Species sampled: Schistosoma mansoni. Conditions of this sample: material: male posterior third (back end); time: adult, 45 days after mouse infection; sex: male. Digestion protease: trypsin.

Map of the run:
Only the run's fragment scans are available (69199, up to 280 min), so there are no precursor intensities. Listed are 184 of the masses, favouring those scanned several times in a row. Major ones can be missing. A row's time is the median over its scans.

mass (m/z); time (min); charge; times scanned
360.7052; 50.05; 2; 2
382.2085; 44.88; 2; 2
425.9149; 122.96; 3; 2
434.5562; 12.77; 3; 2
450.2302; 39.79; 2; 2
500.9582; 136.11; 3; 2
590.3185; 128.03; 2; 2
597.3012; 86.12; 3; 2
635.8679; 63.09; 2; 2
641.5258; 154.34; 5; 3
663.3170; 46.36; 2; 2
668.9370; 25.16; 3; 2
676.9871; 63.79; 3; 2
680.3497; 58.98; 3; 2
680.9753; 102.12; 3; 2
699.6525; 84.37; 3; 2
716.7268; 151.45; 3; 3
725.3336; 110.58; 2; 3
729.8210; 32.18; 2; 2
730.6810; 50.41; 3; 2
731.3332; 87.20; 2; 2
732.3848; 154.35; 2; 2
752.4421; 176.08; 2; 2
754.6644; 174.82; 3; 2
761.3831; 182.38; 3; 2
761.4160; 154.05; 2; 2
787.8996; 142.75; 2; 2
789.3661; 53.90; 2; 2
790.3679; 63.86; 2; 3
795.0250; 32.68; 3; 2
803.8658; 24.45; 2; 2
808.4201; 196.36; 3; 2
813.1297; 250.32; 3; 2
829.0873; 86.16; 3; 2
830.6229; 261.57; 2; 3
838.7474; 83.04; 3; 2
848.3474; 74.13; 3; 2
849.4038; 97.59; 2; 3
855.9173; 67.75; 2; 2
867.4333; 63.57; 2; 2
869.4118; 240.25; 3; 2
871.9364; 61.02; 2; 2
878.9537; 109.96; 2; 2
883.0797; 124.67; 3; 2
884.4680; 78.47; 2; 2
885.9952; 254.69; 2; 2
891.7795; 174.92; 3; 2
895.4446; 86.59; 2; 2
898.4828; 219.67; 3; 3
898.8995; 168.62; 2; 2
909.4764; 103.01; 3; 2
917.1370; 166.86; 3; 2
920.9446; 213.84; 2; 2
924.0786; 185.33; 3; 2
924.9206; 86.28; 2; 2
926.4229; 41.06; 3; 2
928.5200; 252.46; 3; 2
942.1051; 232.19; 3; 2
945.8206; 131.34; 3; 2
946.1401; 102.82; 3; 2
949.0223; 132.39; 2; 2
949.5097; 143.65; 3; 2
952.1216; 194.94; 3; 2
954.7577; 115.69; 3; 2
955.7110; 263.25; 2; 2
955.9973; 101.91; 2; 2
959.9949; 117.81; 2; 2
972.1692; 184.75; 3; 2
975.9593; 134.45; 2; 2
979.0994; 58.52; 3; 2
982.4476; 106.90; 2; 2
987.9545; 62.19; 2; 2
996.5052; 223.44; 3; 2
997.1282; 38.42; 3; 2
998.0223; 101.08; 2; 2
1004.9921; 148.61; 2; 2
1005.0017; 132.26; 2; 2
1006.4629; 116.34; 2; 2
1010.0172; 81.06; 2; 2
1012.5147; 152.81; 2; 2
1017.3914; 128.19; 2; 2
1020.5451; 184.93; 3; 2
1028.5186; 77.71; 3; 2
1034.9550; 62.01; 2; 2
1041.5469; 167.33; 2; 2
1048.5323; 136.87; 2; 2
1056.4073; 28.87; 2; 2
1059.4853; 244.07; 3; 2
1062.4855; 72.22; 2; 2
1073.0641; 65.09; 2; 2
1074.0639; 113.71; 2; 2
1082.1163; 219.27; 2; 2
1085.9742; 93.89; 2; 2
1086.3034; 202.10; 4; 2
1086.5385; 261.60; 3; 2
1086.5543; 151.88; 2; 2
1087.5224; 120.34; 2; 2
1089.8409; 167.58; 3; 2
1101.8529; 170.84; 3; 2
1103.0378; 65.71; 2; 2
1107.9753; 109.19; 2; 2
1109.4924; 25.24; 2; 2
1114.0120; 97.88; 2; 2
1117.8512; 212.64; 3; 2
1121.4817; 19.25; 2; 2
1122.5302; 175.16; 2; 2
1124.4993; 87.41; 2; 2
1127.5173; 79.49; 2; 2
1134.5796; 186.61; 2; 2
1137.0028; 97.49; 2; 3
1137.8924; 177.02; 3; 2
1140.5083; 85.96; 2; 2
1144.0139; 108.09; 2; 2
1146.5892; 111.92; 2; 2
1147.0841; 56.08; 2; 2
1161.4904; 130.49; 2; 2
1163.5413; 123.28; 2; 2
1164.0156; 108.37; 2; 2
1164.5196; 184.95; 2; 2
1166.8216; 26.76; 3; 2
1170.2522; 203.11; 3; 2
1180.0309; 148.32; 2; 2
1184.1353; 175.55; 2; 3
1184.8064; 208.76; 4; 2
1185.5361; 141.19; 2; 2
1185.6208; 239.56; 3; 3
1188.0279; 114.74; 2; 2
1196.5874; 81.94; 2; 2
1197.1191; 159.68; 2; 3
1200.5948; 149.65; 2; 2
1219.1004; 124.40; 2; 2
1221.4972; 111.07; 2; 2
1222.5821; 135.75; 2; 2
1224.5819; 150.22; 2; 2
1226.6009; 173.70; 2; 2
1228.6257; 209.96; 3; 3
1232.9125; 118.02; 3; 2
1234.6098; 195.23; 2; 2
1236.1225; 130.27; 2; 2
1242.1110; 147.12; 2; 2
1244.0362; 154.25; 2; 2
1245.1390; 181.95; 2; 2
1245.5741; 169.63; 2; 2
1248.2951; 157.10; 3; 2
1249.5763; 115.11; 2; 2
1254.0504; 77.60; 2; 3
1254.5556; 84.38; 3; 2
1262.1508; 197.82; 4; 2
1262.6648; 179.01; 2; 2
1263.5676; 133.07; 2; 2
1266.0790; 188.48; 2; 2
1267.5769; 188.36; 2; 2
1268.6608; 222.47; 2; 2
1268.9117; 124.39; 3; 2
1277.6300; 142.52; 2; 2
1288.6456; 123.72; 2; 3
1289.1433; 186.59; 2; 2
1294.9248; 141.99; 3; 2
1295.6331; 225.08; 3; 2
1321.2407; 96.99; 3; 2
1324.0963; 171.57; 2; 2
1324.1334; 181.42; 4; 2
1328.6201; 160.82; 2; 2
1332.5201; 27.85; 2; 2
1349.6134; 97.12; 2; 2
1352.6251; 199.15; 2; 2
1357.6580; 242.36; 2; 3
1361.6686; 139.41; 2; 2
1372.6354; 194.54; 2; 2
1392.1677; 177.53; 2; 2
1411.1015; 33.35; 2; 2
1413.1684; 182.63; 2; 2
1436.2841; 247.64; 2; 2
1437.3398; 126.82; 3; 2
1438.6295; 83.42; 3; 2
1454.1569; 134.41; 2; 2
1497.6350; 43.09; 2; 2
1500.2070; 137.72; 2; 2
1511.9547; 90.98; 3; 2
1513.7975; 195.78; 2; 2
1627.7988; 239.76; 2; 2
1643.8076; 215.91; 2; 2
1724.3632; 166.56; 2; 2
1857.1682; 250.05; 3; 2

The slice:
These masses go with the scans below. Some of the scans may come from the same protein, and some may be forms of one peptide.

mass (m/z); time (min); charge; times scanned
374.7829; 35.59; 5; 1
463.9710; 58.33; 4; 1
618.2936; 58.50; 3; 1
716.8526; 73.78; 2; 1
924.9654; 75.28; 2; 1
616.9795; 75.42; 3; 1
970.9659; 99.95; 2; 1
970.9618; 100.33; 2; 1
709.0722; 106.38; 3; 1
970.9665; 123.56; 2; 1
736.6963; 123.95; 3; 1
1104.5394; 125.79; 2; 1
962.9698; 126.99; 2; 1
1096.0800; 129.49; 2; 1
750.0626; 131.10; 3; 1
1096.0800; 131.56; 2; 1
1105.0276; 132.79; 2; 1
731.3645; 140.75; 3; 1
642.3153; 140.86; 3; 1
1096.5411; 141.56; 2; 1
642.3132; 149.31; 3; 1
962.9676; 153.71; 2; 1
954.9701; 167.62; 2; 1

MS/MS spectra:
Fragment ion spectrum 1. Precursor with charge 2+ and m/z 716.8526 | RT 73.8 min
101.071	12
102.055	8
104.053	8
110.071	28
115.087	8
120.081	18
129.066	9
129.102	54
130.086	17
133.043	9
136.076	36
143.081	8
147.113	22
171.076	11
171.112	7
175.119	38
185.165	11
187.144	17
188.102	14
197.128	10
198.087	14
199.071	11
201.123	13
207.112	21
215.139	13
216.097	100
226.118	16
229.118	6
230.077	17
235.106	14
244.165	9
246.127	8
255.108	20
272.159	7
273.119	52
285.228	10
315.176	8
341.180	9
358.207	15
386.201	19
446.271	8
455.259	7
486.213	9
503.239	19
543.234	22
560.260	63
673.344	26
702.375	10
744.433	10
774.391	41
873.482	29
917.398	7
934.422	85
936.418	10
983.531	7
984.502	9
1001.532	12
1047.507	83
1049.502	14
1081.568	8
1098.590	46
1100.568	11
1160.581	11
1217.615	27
Fragment annotation:
175.119	y1 +R
503.239	y4 +PAC[Carbamidomethyl]
560.260	y5 +G
673.344	y6 +I
774.391	y7 +T
934.422	y8 +C[Carbamidomethyl]
1047.507	y9 +I
1160.581	y10 +I
1217.615	y11 +G
216.097	b2 +NT
273.119	b3 +G
386.201	b4 +I
486.213	y4-NH3
543.234	y5-NH3
917.398	y8-NH3
198.087	b2-H2O
199.071	b2-NH3
255.108	b3-H2O
188.102	a2
358.207	a4
171.112	GI internal
187.144	TI-CO internal
197.128	TI-H2O internal
215.139	TI internal
226.118	GPA internal
272.159	TGI internal
133.043	immonium C(cam)
Best candidate: NTGIIC[Carbamidomethyl]TIGPAC[Carbamidomethyl]R - 0.99

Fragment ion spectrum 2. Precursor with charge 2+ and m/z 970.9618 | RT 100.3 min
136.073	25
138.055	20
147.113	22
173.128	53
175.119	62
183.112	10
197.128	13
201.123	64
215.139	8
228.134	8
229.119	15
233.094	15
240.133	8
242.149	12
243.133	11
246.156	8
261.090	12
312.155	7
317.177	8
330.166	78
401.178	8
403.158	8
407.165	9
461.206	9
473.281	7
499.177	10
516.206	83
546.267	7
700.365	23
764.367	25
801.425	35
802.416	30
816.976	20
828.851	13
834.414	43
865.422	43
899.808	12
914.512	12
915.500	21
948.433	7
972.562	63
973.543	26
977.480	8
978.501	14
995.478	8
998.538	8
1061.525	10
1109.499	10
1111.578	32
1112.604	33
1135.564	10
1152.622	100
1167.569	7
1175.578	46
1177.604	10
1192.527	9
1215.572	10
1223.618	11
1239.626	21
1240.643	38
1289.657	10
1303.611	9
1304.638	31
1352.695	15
Fragment annotation:
175.119	y1 +R
246.156	y2 +A
473.281	y4 +NI
764.367	y7 +SGM[Oxidation]
865.422	y8 +T
978.501	y9 +I
201.123	b2 +TV
330.166	b3 +E
461.206	b4 +M
801.425	y8-CH4SO
1175.578	y11-CH4SO
183.112	b2-H2O
312.155	b3-H2O
1303.611	b12-H2O
173.128	a2
Best candidate: TVEMLQNM[Oxidation]ITSGM[Oxidation]NIAR - 0.99

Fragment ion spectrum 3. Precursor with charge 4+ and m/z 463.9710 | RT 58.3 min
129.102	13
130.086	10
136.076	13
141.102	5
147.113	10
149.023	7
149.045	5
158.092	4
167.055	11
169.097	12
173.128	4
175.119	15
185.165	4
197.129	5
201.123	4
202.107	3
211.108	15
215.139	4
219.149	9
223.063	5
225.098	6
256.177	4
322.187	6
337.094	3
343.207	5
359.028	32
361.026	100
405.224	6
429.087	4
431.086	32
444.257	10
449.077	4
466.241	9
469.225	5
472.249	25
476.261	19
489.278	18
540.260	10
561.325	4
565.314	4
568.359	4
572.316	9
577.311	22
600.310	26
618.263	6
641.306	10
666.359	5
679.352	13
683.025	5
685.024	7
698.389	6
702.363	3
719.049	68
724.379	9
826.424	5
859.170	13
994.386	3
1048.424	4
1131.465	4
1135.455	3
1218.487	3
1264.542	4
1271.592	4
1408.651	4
Fragment annotation:
147.113	y1 +K
561.325	y5
698.389	y6 +H
1271.592	y11
1408.651	y12 +H
211.108	b2 +LN[Ammonia-loss]
129.102	y1-H2O
130.086	y1-NH3
136.076	immonium Y
Best candidate: LN[Ammonia-loss]FSHGSHEYHAETIK - 0.40 or none of these - 0.60

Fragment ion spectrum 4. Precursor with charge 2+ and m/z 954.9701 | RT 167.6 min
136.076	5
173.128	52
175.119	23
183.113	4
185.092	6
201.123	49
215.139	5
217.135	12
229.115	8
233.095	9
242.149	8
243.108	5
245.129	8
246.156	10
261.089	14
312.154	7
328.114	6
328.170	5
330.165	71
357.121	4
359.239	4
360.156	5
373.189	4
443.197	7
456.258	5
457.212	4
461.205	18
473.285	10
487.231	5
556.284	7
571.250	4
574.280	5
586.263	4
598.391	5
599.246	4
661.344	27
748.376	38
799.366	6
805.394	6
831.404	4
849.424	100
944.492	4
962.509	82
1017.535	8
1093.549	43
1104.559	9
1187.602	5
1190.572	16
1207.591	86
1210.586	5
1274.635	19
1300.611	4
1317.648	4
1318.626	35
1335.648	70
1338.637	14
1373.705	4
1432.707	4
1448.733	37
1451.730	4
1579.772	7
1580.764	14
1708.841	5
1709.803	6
Compared with scan 2, this peptide measures about 31.98 Da lighter. The peaks in common include scan 2's b2, b3, b4, y1, y2 and y4.
Fragment annotation:
175.119	y1 +R
246.156	y2 +A
359.239	y3 +I
473.285	y4 +N
661.344	y6 +GM
748.376	y7 +S
849.424	y8 +T
962.509	y9 +I
1093.549	y10 +M
1207.591	y11 +N
1335.648	y12 +Q
1448.733	y13 +L
1579.772	y14 +M
201.123	b2 +TV
330.165	b3 +E
461.205	b4 +M
456.258	y4-NH3
944.492	y9-H2O
1190.572	y11-NH3
1317.648	y12-H2O
1318.626	y12-NH3
183.113	b2-H2O
312.154	b3-H2O
443.197	b4-H2O
556.284	b5-H2O
799.366	b7-NH3
173.128	a2
215.139	IT internal
217.135	ML-CO internal
233.095	EM-CO internal
242.149	LQ internal
243.108	QN internal
245.129	ML internal
261.089	EM internal
360.156	VEM internal
373.189	MLQ internal
487.231	MLQN internal
Best candidate: TVEMLQNMITSGMNIAR - 0.99

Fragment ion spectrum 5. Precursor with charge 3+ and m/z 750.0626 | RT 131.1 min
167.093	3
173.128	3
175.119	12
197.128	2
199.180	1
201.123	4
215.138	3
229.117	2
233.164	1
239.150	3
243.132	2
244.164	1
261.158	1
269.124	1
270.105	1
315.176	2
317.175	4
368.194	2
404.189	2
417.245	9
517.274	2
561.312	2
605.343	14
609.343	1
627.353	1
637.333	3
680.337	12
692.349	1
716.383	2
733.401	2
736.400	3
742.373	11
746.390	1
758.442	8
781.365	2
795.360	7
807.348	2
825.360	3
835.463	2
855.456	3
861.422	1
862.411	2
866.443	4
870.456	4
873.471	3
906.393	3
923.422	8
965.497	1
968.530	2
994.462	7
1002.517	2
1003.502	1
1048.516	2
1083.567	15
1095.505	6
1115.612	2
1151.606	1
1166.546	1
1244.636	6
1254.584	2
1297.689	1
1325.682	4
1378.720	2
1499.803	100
Fragment annotation:
175.119	y1 +R
605.343	y5
733.401	y6 +Q
870.456	y7 +H
201.123	b2 +SL
637.333	b5 +LEH[Carbamidomethyl]
736.400	b6 +V
835.463	b7 +V
1378.720	b12
716.383	y6-NH3
173.128	a2
Best candidate: SLLEH[Carbamidomethyl]VVSLDIDHQPAYVR - 0.30 or none of these - 0.70

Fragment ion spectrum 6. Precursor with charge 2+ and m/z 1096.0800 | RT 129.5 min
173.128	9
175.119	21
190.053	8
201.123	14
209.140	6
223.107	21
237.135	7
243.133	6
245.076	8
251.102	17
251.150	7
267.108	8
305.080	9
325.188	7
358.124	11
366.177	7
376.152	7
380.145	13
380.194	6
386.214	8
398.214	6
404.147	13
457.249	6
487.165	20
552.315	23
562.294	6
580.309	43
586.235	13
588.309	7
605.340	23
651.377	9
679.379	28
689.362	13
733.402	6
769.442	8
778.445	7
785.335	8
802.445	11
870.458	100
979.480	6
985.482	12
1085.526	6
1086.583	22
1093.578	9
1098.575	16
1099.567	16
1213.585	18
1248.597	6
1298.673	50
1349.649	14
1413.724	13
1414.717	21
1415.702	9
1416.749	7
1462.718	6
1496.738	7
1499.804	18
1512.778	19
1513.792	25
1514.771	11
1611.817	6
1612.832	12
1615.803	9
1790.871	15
Fragment annotation:
175.119	y1 +R
605.340	y5
733.402	y6 +Q
870.458	y7 +H
985.482	y8 +D
1098.575	y9 +I
1213.585	y10 +D
1413.724	y12 +SL
1512.778	y13 +V
201.123	b2 +SL
580.309	b5 +LEH
679.379	b6 +V
778.445	b7 +V
1093.578	b10 +SLD
588.309	y5-NH3
562.294	b5-H2O
173.128	a2
552.315	a5
651.377	a6
366.177	EHV internal
380.194	LEH internal
1414.717	y12 M+1
1513.792	y13 M+1
Best candidate: SLLEHVVSLDIDHQPAYVR - 0.99

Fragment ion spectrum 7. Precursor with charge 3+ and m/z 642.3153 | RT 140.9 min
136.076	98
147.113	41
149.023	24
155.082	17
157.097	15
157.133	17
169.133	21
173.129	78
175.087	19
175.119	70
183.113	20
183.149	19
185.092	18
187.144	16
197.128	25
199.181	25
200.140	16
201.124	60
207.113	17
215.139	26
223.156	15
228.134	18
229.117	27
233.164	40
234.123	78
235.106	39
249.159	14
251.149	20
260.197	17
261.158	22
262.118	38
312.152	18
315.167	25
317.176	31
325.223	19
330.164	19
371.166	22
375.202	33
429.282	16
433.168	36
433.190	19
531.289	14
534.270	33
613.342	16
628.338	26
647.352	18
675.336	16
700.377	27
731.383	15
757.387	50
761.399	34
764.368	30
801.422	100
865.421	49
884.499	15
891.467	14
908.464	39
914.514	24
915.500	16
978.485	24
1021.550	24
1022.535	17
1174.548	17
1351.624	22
Relative to scan 2, this peptide measures about 15.98 Da lighter. The peaks in common include that scan's b2, b3, y1, y7, y8 and y9.
Fragment annotation:
175.119	y1 +R
764.368	y7
865.421	y8 +T
978.485	y9 +I
1351.624	y12 +QNM
201.124	b2 +TV
330.164	b3 +E
613.342	y6-CH4SO
801.422	y8-CH4SO
183.113	b2-H2O
312.152	b3-H2O
173.129	a2
Best candidate: TVEMLQNMITSGM[Oxidation]NIAR - 0.90
Likely co-fragmented peptide: NFLFNIC[Carbamidomethyl]NLK, 2+, precursor 641.83. Ions: y1 147.113, y2 260.197, b2 262.118, b3 375.202, y4 534.270, y5 647.352, y6 761.399, y7 908.464, y8 1021.550

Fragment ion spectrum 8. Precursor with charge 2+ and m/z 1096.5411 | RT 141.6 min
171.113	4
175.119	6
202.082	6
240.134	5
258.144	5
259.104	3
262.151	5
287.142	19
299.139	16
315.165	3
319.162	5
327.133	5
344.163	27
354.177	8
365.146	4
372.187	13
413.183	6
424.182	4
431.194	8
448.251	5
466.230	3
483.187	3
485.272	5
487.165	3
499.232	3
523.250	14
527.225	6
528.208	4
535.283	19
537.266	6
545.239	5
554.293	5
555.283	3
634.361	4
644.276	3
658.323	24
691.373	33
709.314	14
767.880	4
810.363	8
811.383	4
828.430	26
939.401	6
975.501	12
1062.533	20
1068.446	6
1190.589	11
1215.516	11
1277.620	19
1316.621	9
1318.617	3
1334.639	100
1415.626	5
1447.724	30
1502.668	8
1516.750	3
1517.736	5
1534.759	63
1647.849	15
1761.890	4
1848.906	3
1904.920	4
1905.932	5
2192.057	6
Fragment annotation:
175.119	y1 +R
262.151	y2 +S
448.251	y4 +SV
535.283	y5 +S
691.373	y7 +GV
828.430	y8 +H
975.501	y9 +F
1062.533	y10 +S
1190.589	y11 +Q
1277.620	y12 +S
1334.639	y13 +G
1447.724	y14 +I
1534.759	y15 +S
767.880	y15²⁺
1647.849	y16 +L
1761.890	y17 +N
1848.906	y18 +S
1905.932	y19 +G
287.142	b2 +[Acetyl]-ML
344.163	b3 +G
431.194	b4 +S
545.239	b5 +N
658.323	b6 +L
1516.750	y15-H2O
1517.736	y15-NH3
413.183	b4-H2O
527.225	b5-H2O
528.208	b5-NH3
171.113	LG internal
202.082	SN internal
240.134	LGS-H2O internal
258.144	LGS internal
259.104	GSN internal
315.165	SNL internal
372.187	LGSN internal
Best candidate: [Acetyl]-MLGSNLSIGSQSFHGVSSVSR - 0.99

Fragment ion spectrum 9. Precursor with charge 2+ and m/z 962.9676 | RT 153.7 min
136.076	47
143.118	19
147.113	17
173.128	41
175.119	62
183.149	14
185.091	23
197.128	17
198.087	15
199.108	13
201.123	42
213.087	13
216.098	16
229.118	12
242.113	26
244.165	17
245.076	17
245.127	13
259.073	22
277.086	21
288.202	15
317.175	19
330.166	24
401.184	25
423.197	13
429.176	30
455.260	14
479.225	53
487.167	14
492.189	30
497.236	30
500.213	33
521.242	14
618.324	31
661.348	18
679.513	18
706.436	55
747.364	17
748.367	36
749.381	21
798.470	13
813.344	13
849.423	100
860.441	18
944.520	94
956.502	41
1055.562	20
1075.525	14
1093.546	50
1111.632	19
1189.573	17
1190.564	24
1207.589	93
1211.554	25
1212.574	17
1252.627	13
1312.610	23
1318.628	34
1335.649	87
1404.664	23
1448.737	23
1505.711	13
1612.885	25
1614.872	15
Same neutral mass as scan 7, at another charge, but 13 min later. A modification may sit on another residue here, which would move the fragments between the two sites. The peaks in common include that scan's b2, b3 and y1.
Fragment annotation:
175.119	y1 +R
661.348	y6
849.423	y8 +TS
1093.546	y10 +MI
1207.589	y11 +N
1335.649	y12 +Q
1448.737	y13 +L
201.123	b2 +TV
330.166	b3 +E
1189.573	y11-H2O
1190.564	y11-NH3
1318.628	y12-NH3
173.128	a2
Best candidate: TVEM[Oxidation]LQNMITSGMNIAR - 0.99

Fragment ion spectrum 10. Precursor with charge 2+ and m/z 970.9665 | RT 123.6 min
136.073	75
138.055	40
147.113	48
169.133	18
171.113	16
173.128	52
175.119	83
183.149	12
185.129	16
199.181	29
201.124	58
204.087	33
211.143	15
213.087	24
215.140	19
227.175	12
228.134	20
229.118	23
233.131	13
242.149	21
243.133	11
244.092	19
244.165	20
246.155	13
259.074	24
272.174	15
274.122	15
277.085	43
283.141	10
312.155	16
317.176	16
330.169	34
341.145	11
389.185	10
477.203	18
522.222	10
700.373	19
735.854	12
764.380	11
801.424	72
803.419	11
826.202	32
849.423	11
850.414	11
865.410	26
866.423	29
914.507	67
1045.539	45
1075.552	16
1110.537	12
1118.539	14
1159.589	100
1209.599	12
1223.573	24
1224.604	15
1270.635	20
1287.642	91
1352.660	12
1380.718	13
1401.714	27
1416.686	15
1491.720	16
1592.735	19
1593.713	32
Same precursor as scan 2, but 23 min later. A modification may sit on another residue here, which would move the fragments between the two sites. Recurring here: scan 2's b2, b3, y1, y2, y7 and y8.
Fragment annotation:
175.119	y1 +R
246.155	y2 +A
764.380	y7
865.410	y8 +T
1223.573	y11 +NMI
201.124	b2 +TV
330.169	b3 +E
477.203	b4 +M[Oxidation]
700.373	y7-CH4SO
801.424	y8-CH4SO
914.507	y9-CH4SO
1045.539	y10-CH4SO
1159.589	y11-CH4SO
1287.642	y12-CH4SO
312.155	b3-H2O
173.128	a2
Best candidate: TVEM[Oxidation]LQNMITSGM[Oxidation]NIAR - 0.65 or TVEM[Oxidation]LQNM[Oxidation]ITSGMNIAR - 0.35
The site of the modification is ambiguous.

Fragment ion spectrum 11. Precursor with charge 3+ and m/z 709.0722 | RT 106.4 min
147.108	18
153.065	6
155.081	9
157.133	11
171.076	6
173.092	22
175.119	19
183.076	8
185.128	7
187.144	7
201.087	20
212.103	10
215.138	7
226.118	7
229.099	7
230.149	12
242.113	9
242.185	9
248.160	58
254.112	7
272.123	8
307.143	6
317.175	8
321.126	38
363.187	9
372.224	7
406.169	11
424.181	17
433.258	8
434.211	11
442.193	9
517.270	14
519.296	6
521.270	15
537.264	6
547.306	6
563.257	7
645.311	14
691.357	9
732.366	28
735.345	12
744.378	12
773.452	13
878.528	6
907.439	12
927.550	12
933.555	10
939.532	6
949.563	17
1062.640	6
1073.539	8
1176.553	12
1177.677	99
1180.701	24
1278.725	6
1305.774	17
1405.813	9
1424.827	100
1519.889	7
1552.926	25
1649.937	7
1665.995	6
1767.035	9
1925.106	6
Fragment annotation:
248.160	y2 +TK
363.187	y3 +D
547.306	y5 +AL
927.550	y9
1180.701	y11 +PR
1424.827	y13 +PF
1552.926	y14 +K
1665.995	y15 +L
1767.035	y16 +T
1925.106	y18 +AS
201.087	b2 +EA
272.123	b3 +A
1649.937	b16
939.532	b18²⁺ +LD
230.149	y2-H2O
183.076	b2-H2O
254.112	b3-H2O
442.193	b5-H2O
173.092	a2
Best candidate: EAASTLKPFPRPIGIALDTK - 0.99

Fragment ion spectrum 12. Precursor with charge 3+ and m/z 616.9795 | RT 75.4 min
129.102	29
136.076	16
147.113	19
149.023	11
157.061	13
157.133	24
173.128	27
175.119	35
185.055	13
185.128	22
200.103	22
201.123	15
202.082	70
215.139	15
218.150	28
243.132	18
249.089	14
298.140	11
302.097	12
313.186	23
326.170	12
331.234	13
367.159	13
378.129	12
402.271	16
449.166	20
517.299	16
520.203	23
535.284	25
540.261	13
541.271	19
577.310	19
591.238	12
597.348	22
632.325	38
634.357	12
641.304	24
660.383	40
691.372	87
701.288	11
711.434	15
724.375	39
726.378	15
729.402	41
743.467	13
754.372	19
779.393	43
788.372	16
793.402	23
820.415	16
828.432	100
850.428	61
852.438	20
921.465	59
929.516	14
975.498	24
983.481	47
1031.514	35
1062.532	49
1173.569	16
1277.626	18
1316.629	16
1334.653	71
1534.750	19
Relative to scan 8, this peptide measures about 343.15 Da lighter. Shared peaks include that scan's y5, y7, y8, y9, y10, y12, y13 and y15. Moved by the same mass: that scan's b5 to 202.082 (b2 here).
Fragment annotation:
175.119	y1 +R
535.284	y5
634.357	y6 +V
691.372	y7 +G
828.432	y8 +H
975.498	y9 +F
1062.532	y10 +S
1277.626	y12 +SQ
1334.653	y13 +G
724.375	y14²⁺ +I
1534.750	y15 +S
202.082	b2 +SN
1173.569	y11-NH3
1316.629	y13-H2O
185.055	b2-NH3
298.140	b3-NH3
Best candidate: SNLSIGSQSFHGVSSVSR - 0.99

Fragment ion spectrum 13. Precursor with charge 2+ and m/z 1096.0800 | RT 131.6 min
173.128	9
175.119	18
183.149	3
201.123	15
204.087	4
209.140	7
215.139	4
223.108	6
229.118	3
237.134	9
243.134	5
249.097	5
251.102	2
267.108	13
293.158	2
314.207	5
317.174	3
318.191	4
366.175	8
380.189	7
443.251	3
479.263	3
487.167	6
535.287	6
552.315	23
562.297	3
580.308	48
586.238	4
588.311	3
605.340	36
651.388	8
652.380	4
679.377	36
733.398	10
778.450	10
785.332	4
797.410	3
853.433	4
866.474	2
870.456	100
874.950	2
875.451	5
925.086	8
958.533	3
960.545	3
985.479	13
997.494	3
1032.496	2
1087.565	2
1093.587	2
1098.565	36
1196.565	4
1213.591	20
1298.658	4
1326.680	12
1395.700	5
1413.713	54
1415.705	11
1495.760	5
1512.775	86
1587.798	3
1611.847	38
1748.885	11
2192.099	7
The same precursor as scan 6, but 2 min later. Shared peaks include scan 6's y5, y6, y7, y8, y9, y10, y12 and y13.
Fragment annotation:
175.119	y1 +R
605.340	y5
733.398	y6 +Q
870.456	y7 +H
985.479	y8 +D
1098.565	y9 +I
1213.591	y10 +D
1326.680	y11 +L
1413.713	y12 +S
1512.775	y13 +V
1611.847	y14 +V
1748.885	y15 +H
874.950	y15²⁺
201.123	b2 +SL
314.207	b3 +L
443.251	b4 +E
580.308	b5 +H
679.377	b6 +V
778.450	b7 +V
1093.587	b10 +SLD
588.311	y5-NH3
853.433	y7-NH3
1196.565	y10-NH3
1395.700	y12-H2O
1495.760	y13-NH3
562.297	b5-H2O
960.545	b9-H2O
173.128	a2
552.315	a5
1087.565	precursor-NH3²⁺
209.140	HV-CO internal
215.139	LE-CO internal
229.118	LD internal
237.134	HV internal
243.134	LE internal
249.097	EH-H2O internal
267.108	EH internal
366.175	EHV internal
380.189	LEH internal
479.263	LEHV internal
875.451	y15²⁺ M+1
Best candidate: SLLEHVVSLDIDHQPAYVR - 0.99

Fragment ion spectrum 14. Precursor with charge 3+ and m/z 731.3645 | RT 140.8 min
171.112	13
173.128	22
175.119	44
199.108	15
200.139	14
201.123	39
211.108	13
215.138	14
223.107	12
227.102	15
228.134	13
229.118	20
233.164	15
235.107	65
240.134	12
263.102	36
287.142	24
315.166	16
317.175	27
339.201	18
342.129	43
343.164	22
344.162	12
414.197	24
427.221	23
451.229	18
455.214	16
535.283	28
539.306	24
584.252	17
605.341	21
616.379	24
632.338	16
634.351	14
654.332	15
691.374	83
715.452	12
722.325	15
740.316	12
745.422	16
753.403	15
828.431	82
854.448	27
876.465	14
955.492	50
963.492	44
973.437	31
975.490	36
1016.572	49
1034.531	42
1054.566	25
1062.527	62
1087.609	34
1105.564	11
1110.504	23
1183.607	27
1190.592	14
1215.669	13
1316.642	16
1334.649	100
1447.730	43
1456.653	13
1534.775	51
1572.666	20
The same neutral mass as scan 8, at another charge. Recurring here: scan 8's y7, y8, y9, y10, y11, y13, y14 and y15.
Fragment annotation:
175.119	y1 +R
535.283	y5
634.351	y6 +V
691.374	y7 +G
828.431	y8 +H
975.490	y9 +F
1062.527	y10 +S
1190.592	y11 +Q
1334.649	y13 +GS
1447.730	y14 +I
1534.775	y15 +S
287.142	b2 +[Acetyl]-ML
344.162	b3 +G
1316.642	y13-H2O
315.166	SNL internal
Best candidate: [Acetyl]-MLGSNLSIGSQSFHGVSSVSR - 0.99

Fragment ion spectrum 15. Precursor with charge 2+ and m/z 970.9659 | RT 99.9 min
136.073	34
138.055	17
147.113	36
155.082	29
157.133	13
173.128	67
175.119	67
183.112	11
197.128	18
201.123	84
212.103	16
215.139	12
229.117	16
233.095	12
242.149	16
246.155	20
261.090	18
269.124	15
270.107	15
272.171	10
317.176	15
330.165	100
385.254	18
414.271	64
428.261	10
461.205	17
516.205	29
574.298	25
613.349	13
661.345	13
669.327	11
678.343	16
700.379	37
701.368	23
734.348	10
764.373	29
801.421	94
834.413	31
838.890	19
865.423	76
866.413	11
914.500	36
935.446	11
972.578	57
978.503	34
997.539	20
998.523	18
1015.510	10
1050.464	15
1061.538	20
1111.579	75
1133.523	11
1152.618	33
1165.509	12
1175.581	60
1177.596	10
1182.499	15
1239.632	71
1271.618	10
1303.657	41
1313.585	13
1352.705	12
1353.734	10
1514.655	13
The same precursor as scan 2 and at about the same time. The peaks in common include that scan's b2, b3, b4, y1, y2, y7, y8 and y9.
Fragment annotation:
175.119	y1 +R
246.155	y2 +A
764.373	y7
865.423	y8 +T
978.503	y9 +I
201.123	b2 +TV
330.165	b3 +E
461.205	b4 +M
801.421	y8-CH4SO
914.500	y9-CH4SO
1061.538	y10-CH4SO
1175.581	y11-CH4SO
183.112	b2-H2O
173.128	a2
Best candidate: TVEMLQNM[Oxidation]ITSGM[Oxidation]NIAR - 0.99

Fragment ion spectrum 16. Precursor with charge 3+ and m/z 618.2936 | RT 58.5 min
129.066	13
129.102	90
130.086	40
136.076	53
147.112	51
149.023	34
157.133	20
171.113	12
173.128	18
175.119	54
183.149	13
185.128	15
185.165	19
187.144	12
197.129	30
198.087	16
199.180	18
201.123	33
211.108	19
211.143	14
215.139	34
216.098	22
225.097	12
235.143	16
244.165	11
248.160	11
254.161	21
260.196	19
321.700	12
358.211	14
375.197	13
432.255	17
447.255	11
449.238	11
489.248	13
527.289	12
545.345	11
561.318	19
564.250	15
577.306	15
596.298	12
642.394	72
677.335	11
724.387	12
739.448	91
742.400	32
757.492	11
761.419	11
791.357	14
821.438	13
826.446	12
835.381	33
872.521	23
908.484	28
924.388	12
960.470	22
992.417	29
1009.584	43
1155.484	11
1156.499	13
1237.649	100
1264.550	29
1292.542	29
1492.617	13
Fragment annotation:
147.112	y1 +K
260.196	y2 +I
561.318	y5 +AET
211.108	b2 +LN[Ammonia-loss]
992.417	b9
1155.484	b10 +Y
1292.542	b11 +H
1492.617	b13 +AE
129.102	y1-H2O
130.086	y1-NH3
564.250	b5-H2O
1264.550	a11
136.076	immonium Y
Best candidate: LN[Ammonia-loss]FSHGSHEYHAETIK - 0.35 or none of these - 0.65

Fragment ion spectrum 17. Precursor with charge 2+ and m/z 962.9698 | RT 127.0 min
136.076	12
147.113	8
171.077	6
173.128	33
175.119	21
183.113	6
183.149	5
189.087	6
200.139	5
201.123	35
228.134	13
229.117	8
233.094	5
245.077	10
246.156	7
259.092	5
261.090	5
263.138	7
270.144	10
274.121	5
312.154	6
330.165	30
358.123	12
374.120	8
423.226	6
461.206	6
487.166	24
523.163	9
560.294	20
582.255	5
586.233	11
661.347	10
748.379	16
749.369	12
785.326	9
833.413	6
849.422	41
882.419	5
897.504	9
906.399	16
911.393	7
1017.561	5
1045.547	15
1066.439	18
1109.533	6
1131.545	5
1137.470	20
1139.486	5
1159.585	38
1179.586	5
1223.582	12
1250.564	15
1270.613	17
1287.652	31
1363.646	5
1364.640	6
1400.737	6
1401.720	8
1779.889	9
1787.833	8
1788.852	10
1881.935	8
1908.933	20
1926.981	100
The same neutral mass as scan 7, in a different charge state, but 14 min earlier. A modification may sit on another residue here, which would move the fragments between the two sites. Shared peaks include that scan's b2, b3 and y1.
Fragment annotation:
175.119	y1 +R
246.156	y2 +A
661.347	y6
748.379	y7 +S
849.422	y8 +T
1109.533	y10 +M[Oxidation]I
1223.582	y11 +N
201.123	b2 +TV
330.165	b3 +E
461.206	b4 +M
1045.547	y10-CH4SO
1159.585	y11-CH4SO
1287.652	y12-CH4SO
1400.737	y13-CH4SO
183.113	b2-H2O
312.154	b3-H2O
173.128	a2
Best candidate: TVEMLQNM[Oxidation]ITSGMNIAR - 0.99

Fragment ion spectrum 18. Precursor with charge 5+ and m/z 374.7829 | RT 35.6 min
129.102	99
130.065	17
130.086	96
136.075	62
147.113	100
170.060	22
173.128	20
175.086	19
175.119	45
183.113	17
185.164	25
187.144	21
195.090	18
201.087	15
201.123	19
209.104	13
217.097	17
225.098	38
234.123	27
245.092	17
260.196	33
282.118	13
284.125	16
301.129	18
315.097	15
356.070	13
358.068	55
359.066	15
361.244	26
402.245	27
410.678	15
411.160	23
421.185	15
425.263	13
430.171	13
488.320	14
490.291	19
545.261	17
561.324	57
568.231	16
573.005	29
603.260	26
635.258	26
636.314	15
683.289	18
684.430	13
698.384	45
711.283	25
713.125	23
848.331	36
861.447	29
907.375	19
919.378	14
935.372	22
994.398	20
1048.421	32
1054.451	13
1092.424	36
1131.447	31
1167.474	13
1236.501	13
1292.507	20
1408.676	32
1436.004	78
Fragment annotation:
147.113	y1 +K
260.196	y2 +I
361.244	y3 +T
490.291	y4 +E
561.324	y5 +A
698.384	y6 +H
861.447	y7 +Y
1408.676	y12
129.102	y1-H2O
130.086	y1-NH3
282.118	SHG internal
411.160	GSHE internal
430.171	HEY internal
136.075	immonium Y
Best candidate: LNFSHGSHEYHAETIK - 0.99

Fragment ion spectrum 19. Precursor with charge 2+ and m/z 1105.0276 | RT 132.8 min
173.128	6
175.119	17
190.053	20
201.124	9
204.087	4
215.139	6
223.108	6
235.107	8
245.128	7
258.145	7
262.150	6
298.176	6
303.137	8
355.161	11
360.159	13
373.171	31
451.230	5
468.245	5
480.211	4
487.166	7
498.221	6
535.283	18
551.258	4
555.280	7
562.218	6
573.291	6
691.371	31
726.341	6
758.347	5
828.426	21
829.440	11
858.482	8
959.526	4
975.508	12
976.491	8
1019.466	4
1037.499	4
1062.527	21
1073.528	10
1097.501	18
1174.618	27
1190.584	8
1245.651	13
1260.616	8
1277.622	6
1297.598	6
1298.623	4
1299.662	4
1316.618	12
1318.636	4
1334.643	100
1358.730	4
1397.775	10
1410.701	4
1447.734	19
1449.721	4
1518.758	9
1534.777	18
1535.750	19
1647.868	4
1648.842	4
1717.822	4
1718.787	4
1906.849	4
Compared with scan 14, this peptide measures about 16.97 Da heavier. Shared peaks include that scan's y7, y8, y9, y10, y11, y13, y14 and y15.
Fragment annotation:
175.119	y1 +R
262.150	y2 +S
535.283	y5 +SSV
691.371	y7 +GV
828.426	y8 +H
975.508	y9 +F
1062.527	y10 +S
1190.584	y11 +Q
1277.622	y12 +S
1334.643	y13 +G
1447.734	y14 +I
1534.777	y15 +S
1647.868	y16 +L
562.218	b5
1019.466	b10
245.128	y2-NH3
1260.616	y12-NH3
1316.618	y13-H2O
173.128	LS-CO internal
201.124	LS internal
235.107	SF internal
258.145	LGS internal
Best candidate: [Carbamyl]-M[Oxidation]LGSNLSIGSQSFHGVSSVSR - 0.80 or none of these - 0.20

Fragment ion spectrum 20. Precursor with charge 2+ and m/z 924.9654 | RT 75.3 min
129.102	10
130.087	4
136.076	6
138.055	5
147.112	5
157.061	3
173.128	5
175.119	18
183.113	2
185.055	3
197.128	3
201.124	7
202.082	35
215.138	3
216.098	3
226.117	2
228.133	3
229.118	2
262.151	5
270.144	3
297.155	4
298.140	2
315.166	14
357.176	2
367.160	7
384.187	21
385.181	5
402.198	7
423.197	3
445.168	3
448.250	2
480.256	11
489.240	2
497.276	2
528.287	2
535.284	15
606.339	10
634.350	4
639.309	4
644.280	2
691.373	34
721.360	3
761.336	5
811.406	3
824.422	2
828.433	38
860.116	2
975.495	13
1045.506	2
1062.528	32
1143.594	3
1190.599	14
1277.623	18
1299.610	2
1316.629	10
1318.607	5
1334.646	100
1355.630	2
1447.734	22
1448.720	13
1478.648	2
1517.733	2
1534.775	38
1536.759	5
The same neutral mass as scan 12, in a different charge state and at about the same time. The peaks in common include that scan's y6, y7, y8, y9, y10, y12, y13 and y15.
Fragment annotation:
175.119	y1 +R
262.151	y2 +S
448.250	y4 +SV
535.284	y5 +S
634.350	y6 +V
691.373	y7 +G
828.433	y8 +H
975.495	y9 +F
1062.528	y10 +S
1190.599	y11 +Q
1277.623	y12 +S
639.309	y12²⁺
1334.646	y13 +G
1447.734	y14 +I
1534.775	y15 +S
824.422	y16²⁺ +L
202.082	b2 +SN
315.166	b3 +L
402.198	b4 +S
811.406	y8-NH3
1045.506	y10-NH3
1316.629	y13-H2O
1517.733	y15-NH3
185.055	b2-NH3
297.155	b3-H2O
298.140	b3-NH3
384.187	b4-H2O
497.276	b5-H2O
173.128	LS-CO internal
183.113	LS-H2O internal
201.124	LS internal
216.098	SQ internal
228.133	NL internal
Best candidate: SNLSIGSQSFHGVSSVSR - 0.99

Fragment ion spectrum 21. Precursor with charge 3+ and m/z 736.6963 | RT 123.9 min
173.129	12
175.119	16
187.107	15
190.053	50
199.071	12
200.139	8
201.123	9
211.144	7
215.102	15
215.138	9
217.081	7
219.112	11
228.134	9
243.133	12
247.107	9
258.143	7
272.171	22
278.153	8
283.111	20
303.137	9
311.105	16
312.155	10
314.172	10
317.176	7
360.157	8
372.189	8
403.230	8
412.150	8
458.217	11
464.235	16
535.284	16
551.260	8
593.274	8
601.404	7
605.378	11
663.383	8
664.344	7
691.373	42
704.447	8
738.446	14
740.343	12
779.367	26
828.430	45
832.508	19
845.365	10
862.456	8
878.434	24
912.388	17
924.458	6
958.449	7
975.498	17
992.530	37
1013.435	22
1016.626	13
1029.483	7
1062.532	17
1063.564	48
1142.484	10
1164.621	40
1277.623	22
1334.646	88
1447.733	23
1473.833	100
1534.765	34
Against scan 14, this peptide measures about 16.00 Da heavier. The peaks in common include scan 14's y5, y7, y8, y9, y10, y13, y14 and y15. Moved by the same mass: that scan's b2 to 303.137, b3 to 360.157.
Fragment annotation:
175.119	y1 +R
535.284	y5
691.373	y7 +GV
828.430	y8 +H
975.498	y9 +F
1062.532	y10 +S
1277.623	y12 +SQ
1334.646	y13 +G
1447.733	y14 +I
1534.765	y15 +S
190.053	b1 +[Acetyl]-M[Oxidation]
303.137	b2 +L
360.157	b3 +G
258.143	LGS internal
372.189	LGSN internal
Best candidate: [Acetyl]-M[Oxidation]LGSNLSIGSQSFHGVSSVSR - 0.99
Likely co-fragmented peptide: ESLETGDFEWMK, 2+, precursor 736.32. Ions: b2 217.081, y2 278.153, y3 464.235, y4 593.274, y5 740.343, y7 912.388, y8 1013.435, y9 1142.484

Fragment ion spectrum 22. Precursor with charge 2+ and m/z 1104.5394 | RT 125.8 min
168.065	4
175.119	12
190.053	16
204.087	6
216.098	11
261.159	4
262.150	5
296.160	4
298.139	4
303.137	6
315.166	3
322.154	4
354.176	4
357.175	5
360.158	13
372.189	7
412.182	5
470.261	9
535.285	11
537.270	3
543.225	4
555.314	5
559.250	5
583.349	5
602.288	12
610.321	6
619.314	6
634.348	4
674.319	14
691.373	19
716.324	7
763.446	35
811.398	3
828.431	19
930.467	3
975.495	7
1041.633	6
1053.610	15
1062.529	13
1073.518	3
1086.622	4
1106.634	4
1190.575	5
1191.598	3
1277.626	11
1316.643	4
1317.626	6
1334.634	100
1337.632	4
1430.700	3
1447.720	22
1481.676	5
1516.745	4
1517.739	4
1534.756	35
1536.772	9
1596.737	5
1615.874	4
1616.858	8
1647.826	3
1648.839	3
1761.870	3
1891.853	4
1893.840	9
The same neutral mass as scan 21, at another charge, but 2 min later. Shared peaks include scan 21's y7, y8, y9, y10, y12, y13, y14 and y15.
Fragment annotation:
175.119	y1 +R
262.150	y2 +S
535.285	y5 +SSV
634.348	y6 +V
691.373	y7 +G
828.431	y8 +H
975.495	y9 +F
1062.529	y10 +S
1190.575	y11 +Q
1277.626	y12 +S
1334.634	y13 +G
1447.720	y14 +I
1534.756	y15 +S
1647.826	y16 +L
1761.870	y17 +N
190.053	b1 +[Acetyl]-M[Oxidation]
303.137	b2 +L
360.158	b3 +G
674.319	b6 +SNL
811.398	y8-NH3
1316.643	y13-H2O
1317.626	y13-NH3
1430.700	y14-NH3
1516.745	y15-H2O
1517.739	y15-NH3
296.160	b3-CH4SO
543.225	b5-H2O
610.321	b6-CH4SO
216.098	SQ internal
315.166	SNL internal
372.189	LGSN internal
1648.839	y16 M+1
Best candidate: [Acetyl]-M[Oxidation]LGSNLSIGSQSFHGVSSVSR - 0.99

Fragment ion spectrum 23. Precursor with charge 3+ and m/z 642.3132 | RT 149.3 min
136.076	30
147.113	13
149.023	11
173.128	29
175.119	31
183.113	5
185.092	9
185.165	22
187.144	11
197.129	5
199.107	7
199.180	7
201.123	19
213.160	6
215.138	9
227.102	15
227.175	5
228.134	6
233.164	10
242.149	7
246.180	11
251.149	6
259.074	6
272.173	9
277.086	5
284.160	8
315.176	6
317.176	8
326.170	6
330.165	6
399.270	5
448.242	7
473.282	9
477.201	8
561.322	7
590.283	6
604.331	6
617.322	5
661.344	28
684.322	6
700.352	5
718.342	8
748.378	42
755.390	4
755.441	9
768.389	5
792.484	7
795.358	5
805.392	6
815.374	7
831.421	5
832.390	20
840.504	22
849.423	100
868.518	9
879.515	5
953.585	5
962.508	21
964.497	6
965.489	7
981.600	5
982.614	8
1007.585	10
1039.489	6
Same neutral mass as scan 9, at another charge, but 4 min earlier. Recurring here: scan 9's b2, b3, y1, y6 and y8.
Fragment annotation:
175.119	y1 +R
473.282	y4 +NIA
661.344	y6 +GM
748.378	y7 +S
849.423	y8 +T
962.508	y9 +I
201.123	b2 +TV
330.165	b3 +E
477.201	b4 +M[Oxidation]
590.283	b5 +L
718.342	b6 +Q
832.390	b7 +N
831.421	y8-H2O
183.113	b2-H2O
768.389	b7-CH4SO
173.128	a2
187.144	IT-CO internal
197.129	IT-H2O internal
215.138	IT internal
228.134	NI internal
242.149	LQ internal
259.074	EM[Oxidation]-H2O internal
277.086	EM[Oxidation] internal
Best candidate: TVEM[Oxidation]LQNMITSGMNIAR - 0.99

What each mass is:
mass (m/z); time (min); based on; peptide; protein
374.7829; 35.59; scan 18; LNFSHGSHEYHAETIK; Pyruvate kinase (A0A3Q0KH21)
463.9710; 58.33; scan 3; LN[Ammonia-loss]FSHGSHEYHAETIK (only a guess); Pyruvate kinase (A0A3Q0KH21), if the peptide is right
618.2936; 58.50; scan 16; LN[Ammonia-loss]FSHGSHEYHAETIK (only a guess); Pyruvate kinase (A0A3Q0KH21), if the peptide is right
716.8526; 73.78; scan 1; NTGIIC[Carbamidomethyl]TIGPAC[Carbamidomethyl]R; Pyruvate kinase (A0A3Q0KH21)
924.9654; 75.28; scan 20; SNLSIGSQSFHGVSSVSR; Pyruvate kinase (A0A3Q0KH21)
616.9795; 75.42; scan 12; SNLSIGSQSFHGVSSVSR; Pyruvate kinase (A0A3Q0KH21)
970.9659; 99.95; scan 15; TVEMLQNM[Oxidation]ITSGM[Oxidation]NIAR; Pyruvate kinase (A0A3Q0KH21)
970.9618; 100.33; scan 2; TVEMLQNM[Oxidation]ITSGM[Oxidation]NIAR; Pyruvate kinase (A0A3Q0KH21)
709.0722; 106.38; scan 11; EAASTLKPFPRPIGIALDTK; Pyruvate kinase (A0A3Q0KH21)
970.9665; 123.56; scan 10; TVEM[Oxidation]LQNMITSGM[Oxidation]NIAR (site uncertain); Pyruvate kinase (A0A3Q0KH21)
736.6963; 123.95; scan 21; [Acetyl]-M[Oxidation]LGSNLSIGSQSFHGVSSVSR; Pyruvate kinase (A0A3Q0KH21)
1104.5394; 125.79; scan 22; [Acetyl]-M[Oxidation]LGSNLSIGSQSFHGVSSVSR; Pyruvate kinase (A0A3Q0KH21)
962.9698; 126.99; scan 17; TVEMLQNM[Oxidation]ITSGMNIAR; Pyruvate kinase (A0A3Q0KH21)
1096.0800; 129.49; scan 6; SLLEHVVSLDIDHQPAYVR; Pyruvate kinase (A0A3Q0KH21)
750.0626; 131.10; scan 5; SLLEH[Carbamidomethyl]VVSLDIDHQPAYVR (only a guess); Pyruvate kinase (A0A3Q0KH21), if the peptide is right
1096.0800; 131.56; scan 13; SLLEHVVSLDIDHQPAYVR; Pyruvate kinase (A0A3Q0KH21)
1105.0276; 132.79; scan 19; [Carbamyl]-M[Oxidation]LGSNLSIGSQSFHGVSSVSR (uncertain); Pyruvate kinase (A0A3Q0KH21), if the peptide is right
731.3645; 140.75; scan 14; [Acetyl]-MLGSNLSIGSQSFHGVSSVSR; Pyruvate kinase (A0A3Q0KH21)
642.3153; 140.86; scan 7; TVEMLQNMITSGM[Oxidation]NIAR; Pyruvate kinase (A0A3Q0KH21)
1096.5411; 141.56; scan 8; [Acetyl]-MLGSNLSIGSQSFHGVSSVSR; Pyruvate kinase (A0A3Q0KH21)
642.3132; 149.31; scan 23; TVEM[Oxidation]LQNMITSGMNIAR; Pyruvate kinase (A0A3Q0KH21)
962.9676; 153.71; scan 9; TVEM[Oxidation]LQNMITSGMNIAR; Pyruvate kinase (A0A3Q0KH21)
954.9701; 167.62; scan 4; TVEMLQNMITSGMNIAR; Pyruvate kinase (A0A3Q0KH21)

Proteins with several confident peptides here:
- Scans 1, 2, 4, 6, 7, 8, 9, 10, 11, 12, 13, 14, 15, 17, 18, 20, 21, 22 and 23: 7 peptides of Pyruvate kinase (A0A3Q0KH21). These scans cover residues 1-21, 40-104 and 108-127 of its 561 residues. Scans 3, 5, 16 and 19 may belong here too.